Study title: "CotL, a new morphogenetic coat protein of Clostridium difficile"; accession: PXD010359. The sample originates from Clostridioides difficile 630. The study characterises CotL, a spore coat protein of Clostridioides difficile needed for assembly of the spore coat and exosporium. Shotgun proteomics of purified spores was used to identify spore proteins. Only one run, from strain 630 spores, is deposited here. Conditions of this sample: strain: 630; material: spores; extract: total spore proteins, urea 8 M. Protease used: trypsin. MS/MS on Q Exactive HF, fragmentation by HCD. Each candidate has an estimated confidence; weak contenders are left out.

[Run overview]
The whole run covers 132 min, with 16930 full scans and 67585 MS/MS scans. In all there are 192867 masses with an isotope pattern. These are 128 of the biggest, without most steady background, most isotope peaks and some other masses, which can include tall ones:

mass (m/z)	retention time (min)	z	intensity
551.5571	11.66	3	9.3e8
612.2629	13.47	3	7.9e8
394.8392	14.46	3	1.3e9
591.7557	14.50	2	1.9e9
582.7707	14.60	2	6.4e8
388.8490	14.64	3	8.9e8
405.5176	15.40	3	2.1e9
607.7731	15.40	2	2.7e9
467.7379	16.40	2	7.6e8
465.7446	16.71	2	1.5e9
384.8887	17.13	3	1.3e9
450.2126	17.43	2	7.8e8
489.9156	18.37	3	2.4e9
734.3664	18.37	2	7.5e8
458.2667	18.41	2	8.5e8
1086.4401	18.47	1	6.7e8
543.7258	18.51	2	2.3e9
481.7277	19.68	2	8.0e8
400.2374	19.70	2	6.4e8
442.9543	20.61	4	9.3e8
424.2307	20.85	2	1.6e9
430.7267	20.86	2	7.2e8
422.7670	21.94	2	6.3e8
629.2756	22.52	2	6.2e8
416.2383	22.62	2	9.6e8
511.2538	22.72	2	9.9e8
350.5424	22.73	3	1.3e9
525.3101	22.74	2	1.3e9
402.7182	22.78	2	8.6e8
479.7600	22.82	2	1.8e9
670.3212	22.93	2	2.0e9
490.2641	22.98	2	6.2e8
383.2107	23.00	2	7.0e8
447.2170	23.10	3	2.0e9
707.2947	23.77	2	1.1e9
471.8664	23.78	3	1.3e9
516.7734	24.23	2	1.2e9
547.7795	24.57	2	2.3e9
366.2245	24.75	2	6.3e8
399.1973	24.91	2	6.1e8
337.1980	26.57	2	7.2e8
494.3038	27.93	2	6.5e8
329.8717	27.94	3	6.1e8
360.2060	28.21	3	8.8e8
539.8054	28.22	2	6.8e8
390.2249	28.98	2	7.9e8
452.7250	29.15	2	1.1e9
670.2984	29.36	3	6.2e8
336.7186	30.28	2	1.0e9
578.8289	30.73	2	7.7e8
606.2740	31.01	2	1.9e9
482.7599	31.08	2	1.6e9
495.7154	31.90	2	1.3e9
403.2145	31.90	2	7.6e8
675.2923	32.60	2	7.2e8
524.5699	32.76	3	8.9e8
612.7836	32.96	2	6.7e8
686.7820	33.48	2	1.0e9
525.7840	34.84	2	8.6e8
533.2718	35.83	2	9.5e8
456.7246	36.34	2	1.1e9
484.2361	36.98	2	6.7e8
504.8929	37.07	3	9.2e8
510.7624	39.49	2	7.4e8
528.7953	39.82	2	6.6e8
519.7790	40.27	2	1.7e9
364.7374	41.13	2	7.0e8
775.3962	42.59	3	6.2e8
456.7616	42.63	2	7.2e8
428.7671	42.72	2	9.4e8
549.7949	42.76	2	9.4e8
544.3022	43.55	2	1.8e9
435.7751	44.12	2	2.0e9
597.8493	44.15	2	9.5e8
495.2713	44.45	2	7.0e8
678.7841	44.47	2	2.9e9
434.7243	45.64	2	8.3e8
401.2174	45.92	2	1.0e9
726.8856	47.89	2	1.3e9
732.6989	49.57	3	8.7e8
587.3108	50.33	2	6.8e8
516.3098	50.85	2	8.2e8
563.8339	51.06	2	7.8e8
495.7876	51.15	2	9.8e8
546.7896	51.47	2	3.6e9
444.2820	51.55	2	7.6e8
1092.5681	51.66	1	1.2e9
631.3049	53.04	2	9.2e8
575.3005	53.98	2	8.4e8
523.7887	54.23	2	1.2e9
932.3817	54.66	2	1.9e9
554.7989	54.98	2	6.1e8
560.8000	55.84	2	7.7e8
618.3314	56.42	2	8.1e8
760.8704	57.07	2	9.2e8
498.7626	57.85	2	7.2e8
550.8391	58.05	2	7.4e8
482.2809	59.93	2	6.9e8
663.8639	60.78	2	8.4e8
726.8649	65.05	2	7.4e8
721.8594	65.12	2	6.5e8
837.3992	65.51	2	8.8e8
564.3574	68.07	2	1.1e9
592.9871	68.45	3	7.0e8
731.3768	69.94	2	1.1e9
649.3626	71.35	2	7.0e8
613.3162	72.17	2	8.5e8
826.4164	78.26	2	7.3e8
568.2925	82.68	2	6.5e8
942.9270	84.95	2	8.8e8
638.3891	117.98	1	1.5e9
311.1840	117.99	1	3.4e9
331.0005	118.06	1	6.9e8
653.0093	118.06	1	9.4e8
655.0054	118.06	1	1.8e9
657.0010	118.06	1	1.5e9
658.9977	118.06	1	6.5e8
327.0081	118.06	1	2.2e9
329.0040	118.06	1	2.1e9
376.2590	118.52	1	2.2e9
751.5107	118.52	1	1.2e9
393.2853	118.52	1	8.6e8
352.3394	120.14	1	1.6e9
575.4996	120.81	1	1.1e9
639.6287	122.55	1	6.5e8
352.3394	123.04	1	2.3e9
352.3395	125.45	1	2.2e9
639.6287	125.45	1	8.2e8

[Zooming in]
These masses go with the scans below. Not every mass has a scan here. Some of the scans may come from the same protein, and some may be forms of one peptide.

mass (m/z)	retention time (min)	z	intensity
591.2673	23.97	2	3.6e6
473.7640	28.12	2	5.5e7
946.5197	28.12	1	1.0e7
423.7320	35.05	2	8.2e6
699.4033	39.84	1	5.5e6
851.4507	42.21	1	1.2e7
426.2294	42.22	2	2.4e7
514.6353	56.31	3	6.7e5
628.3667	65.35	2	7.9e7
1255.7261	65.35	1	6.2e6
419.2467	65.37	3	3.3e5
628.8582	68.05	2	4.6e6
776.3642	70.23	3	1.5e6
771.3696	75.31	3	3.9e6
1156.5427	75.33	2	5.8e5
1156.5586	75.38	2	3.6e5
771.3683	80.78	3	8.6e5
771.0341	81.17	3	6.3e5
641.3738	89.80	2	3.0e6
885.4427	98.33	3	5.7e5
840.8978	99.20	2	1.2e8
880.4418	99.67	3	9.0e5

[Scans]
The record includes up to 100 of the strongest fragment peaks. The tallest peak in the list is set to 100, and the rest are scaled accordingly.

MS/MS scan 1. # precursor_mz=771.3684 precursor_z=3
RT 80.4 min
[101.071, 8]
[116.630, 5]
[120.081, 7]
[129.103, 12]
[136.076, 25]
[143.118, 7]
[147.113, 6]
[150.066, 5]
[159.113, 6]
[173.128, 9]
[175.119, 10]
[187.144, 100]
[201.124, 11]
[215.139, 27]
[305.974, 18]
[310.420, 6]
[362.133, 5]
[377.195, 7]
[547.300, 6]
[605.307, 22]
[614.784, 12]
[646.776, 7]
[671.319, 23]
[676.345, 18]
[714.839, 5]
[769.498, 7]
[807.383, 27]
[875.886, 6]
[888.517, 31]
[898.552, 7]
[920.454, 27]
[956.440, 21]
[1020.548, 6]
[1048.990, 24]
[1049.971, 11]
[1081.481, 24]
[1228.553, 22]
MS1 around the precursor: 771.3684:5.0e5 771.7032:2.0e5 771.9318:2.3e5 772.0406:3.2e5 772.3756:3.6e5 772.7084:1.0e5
Peaks accounted for: 101.071 Imm-Q; 173.128 internal-IS-CO; 175.119 y1; 187.144 a2; 201.124 internal-IS; 215.139 b2; 377.195 y3; 605.307 y5; 646.776 b11²⁺; 676.345 y6; 807.383 y7; 1048.990 y18²⁺
Candidates:
1) TISVAC(+57.02)C(+57.02)QDKEVLMAVEMAR as its M+1 isotope (90%)

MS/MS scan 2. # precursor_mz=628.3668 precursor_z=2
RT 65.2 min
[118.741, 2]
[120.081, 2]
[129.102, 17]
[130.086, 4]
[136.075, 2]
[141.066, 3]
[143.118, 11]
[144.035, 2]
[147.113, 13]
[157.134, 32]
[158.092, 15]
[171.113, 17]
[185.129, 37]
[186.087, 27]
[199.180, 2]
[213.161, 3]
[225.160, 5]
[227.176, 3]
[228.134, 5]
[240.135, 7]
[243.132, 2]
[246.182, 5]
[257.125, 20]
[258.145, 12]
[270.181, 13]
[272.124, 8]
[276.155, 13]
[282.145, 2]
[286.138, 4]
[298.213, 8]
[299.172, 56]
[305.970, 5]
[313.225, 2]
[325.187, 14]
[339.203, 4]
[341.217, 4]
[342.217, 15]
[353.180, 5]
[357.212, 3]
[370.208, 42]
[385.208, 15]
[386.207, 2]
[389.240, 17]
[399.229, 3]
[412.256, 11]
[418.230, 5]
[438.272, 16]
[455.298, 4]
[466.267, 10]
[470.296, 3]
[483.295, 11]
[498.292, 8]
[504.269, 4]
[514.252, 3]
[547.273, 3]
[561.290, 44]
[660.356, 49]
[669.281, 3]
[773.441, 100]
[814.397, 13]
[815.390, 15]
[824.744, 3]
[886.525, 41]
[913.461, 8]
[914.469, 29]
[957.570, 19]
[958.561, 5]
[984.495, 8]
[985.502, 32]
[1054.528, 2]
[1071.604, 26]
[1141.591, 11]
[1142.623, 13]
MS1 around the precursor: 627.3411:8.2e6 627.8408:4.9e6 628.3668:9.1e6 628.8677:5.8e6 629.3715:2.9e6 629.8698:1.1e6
Peaks accounted for: 129.102 y1-H2O; 130.086 y1-NH3; 147.113 y1; 157.134 a2; 158.092 internal-AN-CO; 185.129 b2; 186.087 internal-AN; 199.180 internal-IL-CO; 213.161 internal-LV; 227.176 internal-IL; 243.132 internal-IE; 257.125 internal-ANA; 258.145 y2-H2O; 270.181 internal-LVG; 272.124 internal-VGD; 276.155 y2; 282.145 b3-NH3; 286.138 internal-GDI; 298.213 internal-AIL; 299.172 b3; 342.217 a4; 353.180 b4-NH3; 370.208 b4; 385.208 internal-LVGD; 389.240 y3; 412.256 internal-NAIL; 455.298 a5; 466.267 b5-NH3; 483.295 b5; 504.269 y4; 561.290 y5; 660.356 y6; 773.441 y7; 886.525 y8; 957.570 y9; 1071.604 y10
Candidates:
1) IANAILVGDIEK (99%)

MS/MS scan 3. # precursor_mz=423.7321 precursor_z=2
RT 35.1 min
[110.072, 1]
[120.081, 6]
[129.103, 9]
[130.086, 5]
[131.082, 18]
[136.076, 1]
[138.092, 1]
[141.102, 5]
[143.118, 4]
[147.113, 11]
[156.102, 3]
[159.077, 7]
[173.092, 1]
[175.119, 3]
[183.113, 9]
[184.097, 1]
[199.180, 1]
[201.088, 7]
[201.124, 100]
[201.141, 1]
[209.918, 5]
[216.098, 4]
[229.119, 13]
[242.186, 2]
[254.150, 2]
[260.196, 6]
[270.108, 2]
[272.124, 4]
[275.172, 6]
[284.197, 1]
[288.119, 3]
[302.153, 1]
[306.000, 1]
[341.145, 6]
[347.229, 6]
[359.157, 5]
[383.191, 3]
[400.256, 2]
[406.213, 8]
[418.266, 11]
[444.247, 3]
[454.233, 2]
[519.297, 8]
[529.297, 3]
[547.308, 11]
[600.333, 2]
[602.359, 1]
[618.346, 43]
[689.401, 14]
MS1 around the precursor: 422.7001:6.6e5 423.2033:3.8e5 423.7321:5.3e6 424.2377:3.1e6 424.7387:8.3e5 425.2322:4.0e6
Peaks accounted for: 129.103 y1-H2O; 130.086 y1-NH3; 131.082 internal-AS-CO; 147.113 y1; 159.077 internal-AS; 173.092 internal-AE-CO; 201.088 internal-AE; 201.124 a2; 229.119 b2; 242.186 y2-H2O; 260.196 y2; 270.108 internal-EAS-H2O; 272.124 internal-AEA; 288.119 internal-EAS; 347.229 y3; 359.157 internal-AEAS; 400.256 y4-H2O; 418.266 y4; 529.297 y5-H2O; 547.308 y5; 600.333 y6-H2O; 618.346 y6
Candidates:
1) DLAEASLK (99%)

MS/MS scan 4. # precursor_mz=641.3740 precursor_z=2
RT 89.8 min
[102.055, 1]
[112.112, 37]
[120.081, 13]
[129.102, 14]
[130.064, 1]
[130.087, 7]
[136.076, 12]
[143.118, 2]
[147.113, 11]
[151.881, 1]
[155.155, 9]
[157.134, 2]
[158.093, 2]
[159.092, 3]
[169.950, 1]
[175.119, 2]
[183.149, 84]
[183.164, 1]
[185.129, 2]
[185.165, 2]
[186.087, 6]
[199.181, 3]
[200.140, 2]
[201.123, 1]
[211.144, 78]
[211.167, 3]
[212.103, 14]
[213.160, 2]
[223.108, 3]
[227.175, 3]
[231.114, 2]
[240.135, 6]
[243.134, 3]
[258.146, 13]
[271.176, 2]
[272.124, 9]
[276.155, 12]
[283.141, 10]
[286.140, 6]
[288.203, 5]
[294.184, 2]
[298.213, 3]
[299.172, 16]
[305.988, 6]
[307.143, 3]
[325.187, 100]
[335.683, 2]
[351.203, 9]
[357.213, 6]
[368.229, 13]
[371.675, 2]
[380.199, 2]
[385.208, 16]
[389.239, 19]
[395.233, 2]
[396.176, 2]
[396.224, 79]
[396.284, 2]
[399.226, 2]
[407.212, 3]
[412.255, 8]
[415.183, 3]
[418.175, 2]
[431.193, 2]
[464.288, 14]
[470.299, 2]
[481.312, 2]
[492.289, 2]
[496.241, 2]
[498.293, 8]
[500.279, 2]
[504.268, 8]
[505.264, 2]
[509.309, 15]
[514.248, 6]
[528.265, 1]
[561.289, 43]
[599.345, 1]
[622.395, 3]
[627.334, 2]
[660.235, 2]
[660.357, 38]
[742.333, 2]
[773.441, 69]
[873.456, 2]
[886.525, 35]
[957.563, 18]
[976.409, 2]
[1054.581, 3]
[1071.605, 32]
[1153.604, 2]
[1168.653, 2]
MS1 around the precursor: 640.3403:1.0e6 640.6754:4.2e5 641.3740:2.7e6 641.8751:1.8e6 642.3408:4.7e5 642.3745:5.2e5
Compared with scan 2, the neutral mass is about 26.01 Da heavier. The peaks in common include that scan's y3, y4, y5, y6, y7, y8, y9 and y10. Shifted by that mass: scan 2's b2 to 211.144, b3 to 325.187, b4 to 396.224, b5 to 509.309.
Peaks accounted for: 102.055 Imm-E; 112.112 a1; 129.102 y1-H2O; 130.087 y1-NH3; 147.113 y1; 157.134 internal-AI-CO; 158.093 internal-AN-CO; 183.149 a2; 185.129 internal-AI; 185.165 internal-LV-CO; 186.087 internal-AN; 199.181 internal-IL-CO; 211.144 b2; 213.160 internal-LV; 227.175 internal-IL; 243.134 internal-IE; 258.146 y2-H2O; 272.124 internal-VGD; 276.155 y2; 286.140 internal-GDI; 298.213 internal-AIL; 299.172 internal-NAI; 325.187 b3; 368.229 a4; 385.208 internal-LVGD; 389.239 y3; 396.224 b4; 412.255 internal-NAIL; 415.183 internal-GDIE; 481.312 a5; 504.268 y4; 509.309 b5; 561.289 y5; 622.395 b6; 660.357 y6; 773.441 y7; 886.525 y8; 957.563 y9; 1054.581 y10-NH3; 1071.605 y10
Candidates:
1) (+26.02)-IANAILVGDIEK (85%)

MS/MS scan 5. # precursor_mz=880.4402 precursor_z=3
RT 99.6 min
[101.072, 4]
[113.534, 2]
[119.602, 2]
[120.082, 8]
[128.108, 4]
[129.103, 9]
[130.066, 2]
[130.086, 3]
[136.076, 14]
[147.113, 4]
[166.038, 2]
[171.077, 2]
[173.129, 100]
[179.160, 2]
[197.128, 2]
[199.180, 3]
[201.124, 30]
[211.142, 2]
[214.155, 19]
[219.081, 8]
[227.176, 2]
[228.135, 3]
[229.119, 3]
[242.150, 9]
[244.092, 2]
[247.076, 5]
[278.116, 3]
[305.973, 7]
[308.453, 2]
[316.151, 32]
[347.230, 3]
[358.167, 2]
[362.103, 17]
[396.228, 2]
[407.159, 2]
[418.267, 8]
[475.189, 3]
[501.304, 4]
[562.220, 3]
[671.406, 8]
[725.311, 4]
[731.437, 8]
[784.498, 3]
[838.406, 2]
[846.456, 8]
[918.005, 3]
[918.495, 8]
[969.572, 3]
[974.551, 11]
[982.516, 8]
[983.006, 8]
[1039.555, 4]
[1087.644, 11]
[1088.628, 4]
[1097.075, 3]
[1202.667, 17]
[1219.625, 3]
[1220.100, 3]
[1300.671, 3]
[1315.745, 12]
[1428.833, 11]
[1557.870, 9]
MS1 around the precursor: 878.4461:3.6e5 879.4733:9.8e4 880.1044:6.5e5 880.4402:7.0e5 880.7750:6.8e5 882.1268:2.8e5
Against scan 3, this peptide measures about 1792.85 Da heavier. The peaks in common include scan 3's y1, y3 and y4.
Peaks accounted for: 129.103 y1-H2O; 130.086 y1-NH3; 136.076 Imm-Y; 147.113 y1; 173.129 a2; 199.180 internal-LI-CO; 201.124 b2; 219.081 internal-DM-CO; 227.176 internal-LI; 229.119 internal-ID; 247.076 internal-DM; 316.151 b3; 347.230 y3; 362.103 internal-DMD; 418.267 y4; 475.189 internal-IDMD; 562.220 b5; 731.437 y7; 846.456 y8; 918.495 y16²⁺; 974.551 y9; 983.006 y17²⁺; 1039.555 y18²⁺; 1087.644 y10; 1097.075 y19²⁺; 1202.667 y11; 1220.100 y21²⁺; 1315.745 y12; 1428.833 y13; 1557.870 y14
Candidates:
1) SIDMDIEN(+0.98)YELIDIKDLAEASLK (90%)

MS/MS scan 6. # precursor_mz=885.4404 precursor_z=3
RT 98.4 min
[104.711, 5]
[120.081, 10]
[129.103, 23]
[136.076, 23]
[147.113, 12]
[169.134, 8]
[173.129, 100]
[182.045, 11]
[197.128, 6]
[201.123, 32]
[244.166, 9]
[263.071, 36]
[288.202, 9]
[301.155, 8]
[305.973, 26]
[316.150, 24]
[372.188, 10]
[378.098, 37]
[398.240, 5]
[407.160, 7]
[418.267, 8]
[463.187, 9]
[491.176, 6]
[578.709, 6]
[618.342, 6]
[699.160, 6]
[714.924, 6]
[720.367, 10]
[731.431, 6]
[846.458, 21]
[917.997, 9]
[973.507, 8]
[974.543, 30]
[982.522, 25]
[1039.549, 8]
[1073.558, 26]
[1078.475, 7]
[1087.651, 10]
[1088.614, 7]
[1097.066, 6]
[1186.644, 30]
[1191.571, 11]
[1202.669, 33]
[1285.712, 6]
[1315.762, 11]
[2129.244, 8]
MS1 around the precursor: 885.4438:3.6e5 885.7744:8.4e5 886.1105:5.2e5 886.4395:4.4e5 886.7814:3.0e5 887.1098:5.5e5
Relative to scan 5, this peptide measures about 15.00 Da heavier. The peaks in common include scan 5's y1, y4, y7, y8, y9, y10, y11 and y12.
Peaks accounted for: 129.103 y1-H2O; 136.076 Imm-Y; 147.113 y1; 173.129 a2; 201.123 b2; 263.071 internal-DM(+15.99); 316.150 b3; 378.098 internal-DM(+15.99)D; 407.160 internal-ENY; 418.267 y4; 463.187 b4; 618.342 y6; 714.924 y13²⁺; 731.431 y7; 846.458 y8; 917.997 y16²⁺; 973.507 y17-H2O²⁺; 974.543 y9; 982.522 y17²⁺; 1087.651 y10; 1202.669 y11; 1315.762 y12
Candidates:
1) SIDM(+15.99)DIENYELIDIKDLAEASLK (99%)

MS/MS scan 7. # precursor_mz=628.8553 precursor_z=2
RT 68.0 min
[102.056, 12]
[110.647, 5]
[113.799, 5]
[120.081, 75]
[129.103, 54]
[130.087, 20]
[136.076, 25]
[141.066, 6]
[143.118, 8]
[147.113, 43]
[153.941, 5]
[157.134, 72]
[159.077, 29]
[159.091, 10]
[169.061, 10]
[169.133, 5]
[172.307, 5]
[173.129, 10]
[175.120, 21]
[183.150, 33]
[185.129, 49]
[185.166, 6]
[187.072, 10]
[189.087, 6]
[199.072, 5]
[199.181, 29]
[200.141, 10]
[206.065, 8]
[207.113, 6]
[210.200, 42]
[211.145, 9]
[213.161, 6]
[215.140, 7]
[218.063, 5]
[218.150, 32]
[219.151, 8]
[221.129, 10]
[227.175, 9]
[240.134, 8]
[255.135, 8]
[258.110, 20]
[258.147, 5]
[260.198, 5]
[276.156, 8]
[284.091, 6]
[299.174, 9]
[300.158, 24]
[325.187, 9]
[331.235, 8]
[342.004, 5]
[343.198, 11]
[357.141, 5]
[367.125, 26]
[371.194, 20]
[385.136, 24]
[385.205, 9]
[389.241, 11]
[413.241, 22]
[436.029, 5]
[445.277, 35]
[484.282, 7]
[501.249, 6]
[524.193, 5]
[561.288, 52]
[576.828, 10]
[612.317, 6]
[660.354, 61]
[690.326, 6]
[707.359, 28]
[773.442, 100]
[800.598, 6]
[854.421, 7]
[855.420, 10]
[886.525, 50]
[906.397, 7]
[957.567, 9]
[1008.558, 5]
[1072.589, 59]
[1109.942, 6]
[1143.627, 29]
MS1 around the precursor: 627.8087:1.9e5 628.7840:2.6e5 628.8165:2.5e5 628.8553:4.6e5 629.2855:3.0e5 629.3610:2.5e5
Compared with scan 2, this peptide measures about 0.98 Da heavier. The peaks in common include that scan's y1, y2, y3, y5, y6, y7, y8 and y9. Moved by the same mass: scan 2's b4 to 371.194, b5 to 484.282, y10 to 1072.589.
Peaks accounted for: 102.056 Imm-E; 129.103 y1-H2O; 130.087 y1-NH3; 147.113 y1; 157.134 a2; 159.077 internal-AN(+0.98)-CO; 185.129 b2; 185.166 internal-LV-CO; 187.072 internal-AN(+0.98); 199.181 internal-IL-CO; 213.161 internal-LV; 227.175 internal-IL; 258.110 internal-AN(+0.98)A; 258.147 y2-H2O; 276.156 y2; 300.158 b3; 343.198 a4; 371.194 b4; 389.241 y3; 413.241 internal-N(+0.98)AIL; 484.282 b5; 561.288 y5; 660.354 y6; 773.442 y7; 886.525 y8; 957.567 y9; 1072.589 y10; 1143.627 y11
Candidates:
1) IAN(+0.98)AILVGDIEK (99%)

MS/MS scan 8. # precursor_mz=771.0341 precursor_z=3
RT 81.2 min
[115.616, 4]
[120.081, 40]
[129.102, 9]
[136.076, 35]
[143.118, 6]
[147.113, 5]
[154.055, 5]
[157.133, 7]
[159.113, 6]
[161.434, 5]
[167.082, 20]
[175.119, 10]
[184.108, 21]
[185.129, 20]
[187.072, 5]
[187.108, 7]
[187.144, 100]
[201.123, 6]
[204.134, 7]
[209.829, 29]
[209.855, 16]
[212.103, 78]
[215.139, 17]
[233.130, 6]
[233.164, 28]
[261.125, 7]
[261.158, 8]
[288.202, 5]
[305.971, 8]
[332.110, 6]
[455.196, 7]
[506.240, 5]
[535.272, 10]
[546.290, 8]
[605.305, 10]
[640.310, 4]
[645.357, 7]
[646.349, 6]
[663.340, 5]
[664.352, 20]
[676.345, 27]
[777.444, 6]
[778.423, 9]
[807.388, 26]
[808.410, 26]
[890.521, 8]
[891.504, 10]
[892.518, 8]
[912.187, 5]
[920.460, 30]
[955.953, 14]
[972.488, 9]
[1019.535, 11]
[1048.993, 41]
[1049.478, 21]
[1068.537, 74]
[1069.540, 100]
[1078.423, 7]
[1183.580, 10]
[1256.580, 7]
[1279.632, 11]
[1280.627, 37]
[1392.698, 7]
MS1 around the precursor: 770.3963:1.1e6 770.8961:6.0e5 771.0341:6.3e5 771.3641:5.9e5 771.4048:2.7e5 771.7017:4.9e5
Peaks accounted for: 175.119 y1; 187.144 a2; 215.139 b2; 506.240 y4; 605.305 y5; 676.345 y6; 807.388 y7; 920.460 y8; 1019.535 y9; 1048.993 y18²⁺
Candidates:
1) TISVAC(+57.02)C(+57.02)QDKEVLMAVEMAR (90%)
Further peaks fit a co-eluting peptide: FLPNPYYVEELR (2+, m/z 770.39): 261.158 b2; 288.202 y2; 546.290 y4; 645.357 y5; 1068.537 y8; 1279.632 y10

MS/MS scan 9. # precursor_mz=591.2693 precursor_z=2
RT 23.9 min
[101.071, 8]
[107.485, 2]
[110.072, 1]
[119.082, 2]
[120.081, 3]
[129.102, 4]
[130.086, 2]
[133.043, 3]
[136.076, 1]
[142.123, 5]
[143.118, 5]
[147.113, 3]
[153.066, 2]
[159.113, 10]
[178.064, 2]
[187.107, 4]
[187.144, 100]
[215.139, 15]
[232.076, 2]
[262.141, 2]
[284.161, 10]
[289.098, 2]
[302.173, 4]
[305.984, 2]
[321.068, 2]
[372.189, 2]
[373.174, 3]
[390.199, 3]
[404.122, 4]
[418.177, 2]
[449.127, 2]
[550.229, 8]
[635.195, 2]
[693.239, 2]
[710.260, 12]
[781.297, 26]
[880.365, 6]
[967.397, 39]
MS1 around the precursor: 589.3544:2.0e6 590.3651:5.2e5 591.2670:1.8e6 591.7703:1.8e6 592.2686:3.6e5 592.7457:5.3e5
Peaks accounted for: 101.071 Imm-Q; 129.102 y1-H2O; 130.086 y1-NH3; 133.043 Imm-C(cam); 147.113 y1; 159.113 internal-SV-CO; 187.107 internal-SV; 187.144 a2; 215.139 b2; 232.076 internal-AC(+57.02); 262.141 y2; 284.161 b3-H2O; 289.098 internal-C(+57.02)Q; 302.173 b3; 321.068 internal-C(+57.02)C(+57.02); 372.189 y3-H2O; 373.174 y3-NH3; 390.199 y3; 404.122 internal-C(+57.02)QD; 418.177 internal-SVAC(+57.02); 449.127 internal-C(+57.02)C(+57.02)Q; 550.229 y4; 693.239 y5-NH3; 710.260 y5; 781.297 y6; 880.365 y7; 967.397 y8
Candidates:
1) TISVAC(+57.02)C(+57.02)QDK (99%)

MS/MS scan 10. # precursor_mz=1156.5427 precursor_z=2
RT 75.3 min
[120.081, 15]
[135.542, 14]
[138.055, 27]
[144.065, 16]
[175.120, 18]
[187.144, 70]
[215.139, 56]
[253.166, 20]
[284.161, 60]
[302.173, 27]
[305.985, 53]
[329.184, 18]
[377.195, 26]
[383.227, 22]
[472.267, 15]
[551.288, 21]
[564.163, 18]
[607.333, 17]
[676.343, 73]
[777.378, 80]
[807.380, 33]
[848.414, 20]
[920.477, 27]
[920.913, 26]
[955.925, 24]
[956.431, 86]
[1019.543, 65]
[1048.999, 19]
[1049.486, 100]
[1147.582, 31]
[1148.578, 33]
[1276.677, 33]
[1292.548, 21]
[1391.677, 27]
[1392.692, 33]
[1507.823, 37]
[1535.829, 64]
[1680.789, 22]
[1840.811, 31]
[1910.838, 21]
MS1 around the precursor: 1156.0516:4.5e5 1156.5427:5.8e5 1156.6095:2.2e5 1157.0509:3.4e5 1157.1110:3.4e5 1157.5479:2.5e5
Relative to scan 8, the neutral mass is about 0.99 Da heavier. Shared peaks include scan 8's b2, y1, y6, y7, y8 and y9. Shifted by that mass, divided by the ion's charge: scan 8's y18²⁺ to 1049.486.
Peaks accounted for: 175.120 y1; 187.144 a2; 215.139 b2; 284.161 b3-H2O; 302.173 b3; 377.195 y3; 383.227 b4-H2O; 472.267 b5; 676.343 y6; 807.380 y7; 920.477 y8; 920.913 y15²⁺; 956.431 y16²⁺; 1019.543 y9; 1049.486 y18²⁺; 1148.578 y10; 1276.677 y11; 1391.677 y12; 1680.789 y14; 1840.811 y15
Candidates:
1) TISVAC(+57.02)C(+57.02)Q(+0.98)DKEVLMAVEMAR (65%)

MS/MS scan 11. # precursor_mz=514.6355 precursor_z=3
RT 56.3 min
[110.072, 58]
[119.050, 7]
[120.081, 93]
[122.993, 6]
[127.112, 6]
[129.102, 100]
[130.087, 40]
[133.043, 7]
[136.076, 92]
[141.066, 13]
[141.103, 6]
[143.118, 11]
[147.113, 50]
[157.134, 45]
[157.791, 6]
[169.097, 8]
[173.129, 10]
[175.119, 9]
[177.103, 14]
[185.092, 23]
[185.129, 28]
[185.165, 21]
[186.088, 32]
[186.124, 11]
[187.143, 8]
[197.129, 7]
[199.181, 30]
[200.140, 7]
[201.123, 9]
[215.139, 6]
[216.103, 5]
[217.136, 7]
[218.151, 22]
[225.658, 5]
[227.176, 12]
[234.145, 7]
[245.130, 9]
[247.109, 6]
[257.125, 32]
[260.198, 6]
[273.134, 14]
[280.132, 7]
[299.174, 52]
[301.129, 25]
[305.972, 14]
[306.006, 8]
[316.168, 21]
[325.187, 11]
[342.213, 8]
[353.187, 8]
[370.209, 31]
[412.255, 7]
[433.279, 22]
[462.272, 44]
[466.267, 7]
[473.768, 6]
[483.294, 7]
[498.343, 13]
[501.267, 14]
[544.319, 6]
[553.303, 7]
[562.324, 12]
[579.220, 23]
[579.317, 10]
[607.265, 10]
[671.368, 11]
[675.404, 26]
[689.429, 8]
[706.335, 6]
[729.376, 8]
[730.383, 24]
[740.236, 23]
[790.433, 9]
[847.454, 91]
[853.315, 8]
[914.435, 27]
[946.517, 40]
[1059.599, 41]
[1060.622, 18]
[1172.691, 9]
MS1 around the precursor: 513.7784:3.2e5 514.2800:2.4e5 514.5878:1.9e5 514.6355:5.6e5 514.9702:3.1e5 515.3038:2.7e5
Against scan 2, the neutral mass is about 286.17 Da heavier. The peaks in common include that scan's b2, b3, b4, b5 and y1. Shifted by that mass: that scan's y2 to 562.324 (y4 here), y3 to 675.404 (y5 here), y4 to 790.433 (y6 here), y5 to 847.454 (y7 here), y6 to 946.517 (y8 here).
Peaks accounted for: 129.102 y1-H2O; 130.087 y1-NH3; 147.113 y1; 157.134 a2; 185.129 b2; 257.125 internal-ANA; 299.174 b3; 342.213 a4; 353.187 b4-NH3; 370.209 b4; 412.255 internal-NAIL; 433.279 y3; 466.267 b5-NH3; 473.768 y8²⁺; 483.294 b5; 562.324 y4; 675.404 y5; 790.433 y6; 847.454 y7; 946.517 y8; 1059.599 y9; 1172.691 y10
Candidates:
1) IANAILVGDIEK(+57.02)TK (70%)

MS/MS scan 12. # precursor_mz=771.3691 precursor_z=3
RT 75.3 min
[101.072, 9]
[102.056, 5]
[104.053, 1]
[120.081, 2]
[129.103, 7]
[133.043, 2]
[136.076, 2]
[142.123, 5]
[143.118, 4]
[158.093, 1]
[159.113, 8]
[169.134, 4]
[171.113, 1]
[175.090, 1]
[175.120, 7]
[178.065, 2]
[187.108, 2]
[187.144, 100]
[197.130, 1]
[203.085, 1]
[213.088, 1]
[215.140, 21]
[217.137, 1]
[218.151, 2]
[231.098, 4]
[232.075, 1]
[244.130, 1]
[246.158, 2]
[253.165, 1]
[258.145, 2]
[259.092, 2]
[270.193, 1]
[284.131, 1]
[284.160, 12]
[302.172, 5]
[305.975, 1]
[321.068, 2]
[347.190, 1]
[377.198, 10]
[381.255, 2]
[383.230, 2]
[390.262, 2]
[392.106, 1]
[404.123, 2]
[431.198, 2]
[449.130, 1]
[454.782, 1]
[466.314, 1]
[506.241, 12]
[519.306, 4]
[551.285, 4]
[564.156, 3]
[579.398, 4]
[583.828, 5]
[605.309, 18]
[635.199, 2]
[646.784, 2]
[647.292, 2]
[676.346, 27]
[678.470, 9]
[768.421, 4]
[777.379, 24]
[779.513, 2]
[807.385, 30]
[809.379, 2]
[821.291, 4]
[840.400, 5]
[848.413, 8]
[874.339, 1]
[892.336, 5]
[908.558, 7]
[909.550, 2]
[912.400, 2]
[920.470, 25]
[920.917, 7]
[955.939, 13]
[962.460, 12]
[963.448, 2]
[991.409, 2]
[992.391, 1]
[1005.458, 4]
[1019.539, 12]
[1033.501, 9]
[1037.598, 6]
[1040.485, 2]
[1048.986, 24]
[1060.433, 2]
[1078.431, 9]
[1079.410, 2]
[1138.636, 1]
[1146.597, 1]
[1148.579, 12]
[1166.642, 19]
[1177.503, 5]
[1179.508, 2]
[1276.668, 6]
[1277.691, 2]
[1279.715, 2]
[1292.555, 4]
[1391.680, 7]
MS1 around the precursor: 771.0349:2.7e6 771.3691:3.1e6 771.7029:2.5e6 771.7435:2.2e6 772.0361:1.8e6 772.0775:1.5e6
Peaks accounted for: 101.072 Imm-Q; 102.056 Imm-E; 104.053 Imm-M; 133.043 Imm-C(cam); 143.118 internal-VA-CO; 158.093 y1-NH3; 159.113 internal-SV-CO; 171.113 internal-VA; 175.090 internal-MA-CO; 175.120 y1; 187.108 internal-SV; 187.144 a2; 197.130 b2-H2O; 203.085 internal-MA; 215.140 b2; 232.075 internal-AC(+57.02); 244.130 internal-DK; 246.158 y2; 258.145 internal-KE; 284.160 b3-H2O; 302.172 b3; 321.068 internal-C(+57.02)C(+57.02); 377.198 y3; 383.230 b4-H2O; 392.106 internal-AC(+57.02)C(+57.02); 404.123 internal-C(+57.02)QD; 431.198 internal-MAVE; 449.130 internal-C(+57.02)C(+57.02)Q; 506.241 y4; 564.156 internal-C(+57.02)C(+57.02)QD; 605.309 y5; 646.784 b11²⁺; 676.346 y6; 807.385 y7; 809.379 b14-H2O²⁺; 840.400 y14²⁺; 920.470 y8; 955.939 y16²⁺; 1005.458 y17²⁺; 1019.539 y9; 1048.986 y18²⁺; 1148.579 y10; 1276.668 y11; 1292.555 b11
Candidates:
1) TISVAC(+57.02)C(+57.02)QDKEVLMAVEMAR as its M+1 isotope (99%)

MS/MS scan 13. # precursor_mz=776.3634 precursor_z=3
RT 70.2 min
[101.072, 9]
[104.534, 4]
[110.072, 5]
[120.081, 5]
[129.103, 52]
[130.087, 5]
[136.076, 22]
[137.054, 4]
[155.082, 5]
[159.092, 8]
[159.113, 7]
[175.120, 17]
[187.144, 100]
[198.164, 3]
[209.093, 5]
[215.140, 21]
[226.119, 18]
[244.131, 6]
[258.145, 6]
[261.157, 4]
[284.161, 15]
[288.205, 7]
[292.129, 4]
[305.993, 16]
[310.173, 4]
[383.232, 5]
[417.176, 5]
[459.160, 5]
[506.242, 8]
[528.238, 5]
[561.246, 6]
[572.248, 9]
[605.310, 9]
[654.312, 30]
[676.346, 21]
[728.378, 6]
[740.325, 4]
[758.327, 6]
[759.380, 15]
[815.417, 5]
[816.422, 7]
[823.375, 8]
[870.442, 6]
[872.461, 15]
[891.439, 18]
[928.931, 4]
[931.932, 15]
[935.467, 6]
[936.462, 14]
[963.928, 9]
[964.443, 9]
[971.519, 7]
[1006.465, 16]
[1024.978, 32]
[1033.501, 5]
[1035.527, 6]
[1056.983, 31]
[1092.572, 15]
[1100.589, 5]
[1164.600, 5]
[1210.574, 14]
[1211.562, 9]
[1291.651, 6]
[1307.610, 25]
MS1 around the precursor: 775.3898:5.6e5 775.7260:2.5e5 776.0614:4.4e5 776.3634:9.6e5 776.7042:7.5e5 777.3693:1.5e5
Compared with scan 8, the neutral mass is about 15.99 Da heavier. The peaks in common include that scan's b2, y1, y4, y5 and y6. Shifted by that mass, divided by the ion's charge: scan 8's y7 to 823.375, y8 to 936.462, y9 to 1035.527, y18²⁺ to 1056.983.
Peaks accounted for: 101.072 Imm-Q; 175.120 y1; 187.144 a2; 215.140 b2; 258.145 internal-SVA; 284.161 b3-H2O; 383.232 b4-H2O; 506.242 y4; 605.310 y5; 676.346 y6; 759.380 y13-H2O²⁺; 823.375 y7; 931.932 y16-CH4SO²⁺; 936.462 y8; 963.928 y16²⁺; 1024.978 y18-CH4SO²⁺; 1035.527 y9; 1056.983 y18²⁺
Candidates:
1) TISVAC(+57.02)C(+57.02)QDKEVLM(+15.99)AVEMAR (90%)

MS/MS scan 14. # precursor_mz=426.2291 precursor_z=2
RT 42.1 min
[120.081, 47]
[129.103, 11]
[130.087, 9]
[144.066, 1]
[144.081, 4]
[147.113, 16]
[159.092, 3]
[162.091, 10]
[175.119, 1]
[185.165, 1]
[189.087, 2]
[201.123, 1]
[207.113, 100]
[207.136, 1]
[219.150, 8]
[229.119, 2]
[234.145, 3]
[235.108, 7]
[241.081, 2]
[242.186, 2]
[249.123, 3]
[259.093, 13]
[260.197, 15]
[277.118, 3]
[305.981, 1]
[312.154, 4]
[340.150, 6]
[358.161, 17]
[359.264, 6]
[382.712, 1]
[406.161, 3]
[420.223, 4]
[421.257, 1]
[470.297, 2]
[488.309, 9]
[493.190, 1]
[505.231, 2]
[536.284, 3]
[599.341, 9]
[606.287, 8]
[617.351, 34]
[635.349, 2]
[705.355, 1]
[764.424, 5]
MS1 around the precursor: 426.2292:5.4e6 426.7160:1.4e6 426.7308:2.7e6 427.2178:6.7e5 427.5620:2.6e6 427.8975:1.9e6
Peaks accounted for: 120.081 Imm-F; 129.103 y1-H2O; 130.087 y1-NH3; 147.113 y1; 201.123 internal-EV-CO; 207.113 a2; 229.119 internal-EV; 235.108 b2; 241.081 internal-EE-H2O; 242.186 y2-H2O; 249.123 internal-FE-CO; 259.093 internal-EE; 260.197 y2; 277.118 internal-FE; 340.150 internal-EEV-H2O; 358.161 internal-EEV; 359.264 y3; 382.712 y6²⁺; 406.161 internal-FEE; 470.297 y4-H2O; 488.309 y4; 493.190 b4; 505.231 internal-FEEV; 599.341 y5-H2O; 617.351 y5; 705.355 b6; 764.424 y6
Candidates:
1) SFEEVIK (99%)

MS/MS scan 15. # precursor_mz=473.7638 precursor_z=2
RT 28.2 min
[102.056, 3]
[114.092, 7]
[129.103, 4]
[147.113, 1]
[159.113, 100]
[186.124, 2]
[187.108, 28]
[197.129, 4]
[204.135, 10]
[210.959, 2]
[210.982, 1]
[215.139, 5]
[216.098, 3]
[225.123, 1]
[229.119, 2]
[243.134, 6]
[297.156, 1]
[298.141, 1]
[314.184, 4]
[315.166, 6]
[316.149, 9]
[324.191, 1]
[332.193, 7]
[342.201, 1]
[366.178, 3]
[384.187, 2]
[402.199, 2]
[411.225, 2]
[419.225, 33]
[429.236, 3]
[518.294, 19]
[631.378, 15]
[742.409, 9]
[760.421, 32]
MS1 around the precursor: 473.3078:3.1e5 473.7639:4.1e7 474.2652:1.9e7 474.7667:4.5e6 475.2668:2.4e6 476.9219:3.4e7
Peaks accounted for: 102.056 Imm-E; 129.103 y1-H2O; 147.113 y1; 159.113 a2; 186.124 y2-H2O; 187.108 b2; 204.135 y2; 215.139 internal-EL-CO; 216.098 internal-SQ; 225.123 internal-EL-H2O; 229.119 internal-VE; 243.134 internal-EL; 298.141 b3-H2O; 314.184 y3-H2O; 315.166 y3-NH3; 316.149 b3; 324.191 internal-VEL-H2O; 332.193 y3; 342.201 internal-VEL; 402.199 y4-NH3; 411.225 b4-H2O; 419.225 y4; 429.236 b4; 518.294 y5; 631.378 y6; 742.409 y7-H2O; 760.421 y7
Candidates:
1) SVELVSQGK (99%)

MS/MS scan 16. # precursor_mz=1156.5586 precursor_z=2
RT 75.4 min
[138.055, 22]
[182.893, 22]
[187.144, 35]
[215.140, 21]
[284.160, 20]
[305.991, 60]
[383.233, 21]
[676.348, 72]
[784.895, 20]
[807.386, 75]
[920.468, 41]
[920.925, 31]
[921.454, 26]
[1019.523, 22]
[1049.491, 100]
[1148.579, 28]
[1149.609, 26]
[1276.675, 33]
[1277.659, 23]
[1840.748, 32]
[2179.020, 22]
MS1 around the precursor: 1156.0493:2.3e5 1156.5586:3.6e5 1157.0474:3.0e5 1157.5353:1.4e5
Peaks accounted for: 187.144 a2; 215.140 b2; 284.160 b3-H2O; 383.233 b4-H2O; 676.348 y6; 807.386 y7; 920.468 y8; 1148.579 y10; 1276.675 y11
Candidates:
1) TISVAC(+57.02)C(+57.02)QDKEVLMAVEMAR as its M+1 isotope (85%)

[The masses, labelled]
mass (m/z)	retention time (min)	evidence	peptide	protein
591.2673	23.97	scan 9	TISVAC(+57.02)C(+57.02)QDK	ptb
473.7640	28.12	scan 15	SVELVSQGK	ptb
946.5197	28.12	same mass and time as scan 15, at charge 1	SVELVSQGK	ptb
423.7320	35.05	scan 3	DLAEASLK	ptb
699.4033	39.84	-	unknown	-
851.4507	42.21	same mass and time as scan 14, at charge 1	SFEEVIK	ptb
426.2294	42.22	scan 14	SFEEVIK	ptb
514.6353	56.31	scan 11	IANAILVGDIEK(+57.02)TK (uncertain)	ptb, if the peptide is right
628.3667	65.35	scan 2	IANAILVGDIEK	ptb
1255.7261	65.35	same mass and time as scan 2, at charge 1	IANAILVGDIEK	ptb
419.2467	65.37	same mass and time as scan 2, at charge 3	IANAILVGDIEK	ptb
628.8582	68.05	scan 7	IAN(+0.98)AILVGDIEK	ptb
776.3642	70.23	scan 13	TISVAC(+57.02)C(+57.02)QDKEVLM(+15.99)AVEMAR	ptb
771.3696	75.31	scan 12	TISVAC(+57.02)C(+57.02)QDKEVLMAVEMAR as its M+1 isotope	ptb
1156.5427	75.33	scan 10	TISVAC(+57.02)C(+57.02)Q(+0.98)DKEVLMAVEMAR (uncertain)	ptb, if the peptide is right
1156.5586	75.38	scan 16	TISVAC(+57.02)C(+57.02)QDKEVLMAVEMAR as its M+1 isotope	ptb
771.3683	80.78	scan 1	TISVAC(+57.02)C(+57.02)QDKEVLMAVEMAR as its M+1 isotope	ptb
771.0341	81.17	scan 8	TISVAC(+57.02)C(+57.02)QDKEVLMAVEMAR	ptb
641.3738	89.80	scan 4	(+26.02)-IANAILVGDIEK	ptb
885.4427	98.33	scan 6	SIDM(+15.99)DIENYELIDIKDLAEASLK	ptb
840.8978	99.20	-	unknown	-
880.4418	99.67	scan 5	SIDMDIEN(+0.98)YELIDIKDLAEASLK	ptb

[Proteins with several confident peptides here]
- Scans 1, 2, 3, 4, 5, 6, 7, 8, 9, 12, 13, 14, 15 and 16: 7 peptides of Phosphate butyryltransferase (ptb, Q18CK4). These scans cover residues 3-9, 18-37, 41-52 and 59-90 of its 300 residues. Scans 10 and 11 may belong here too.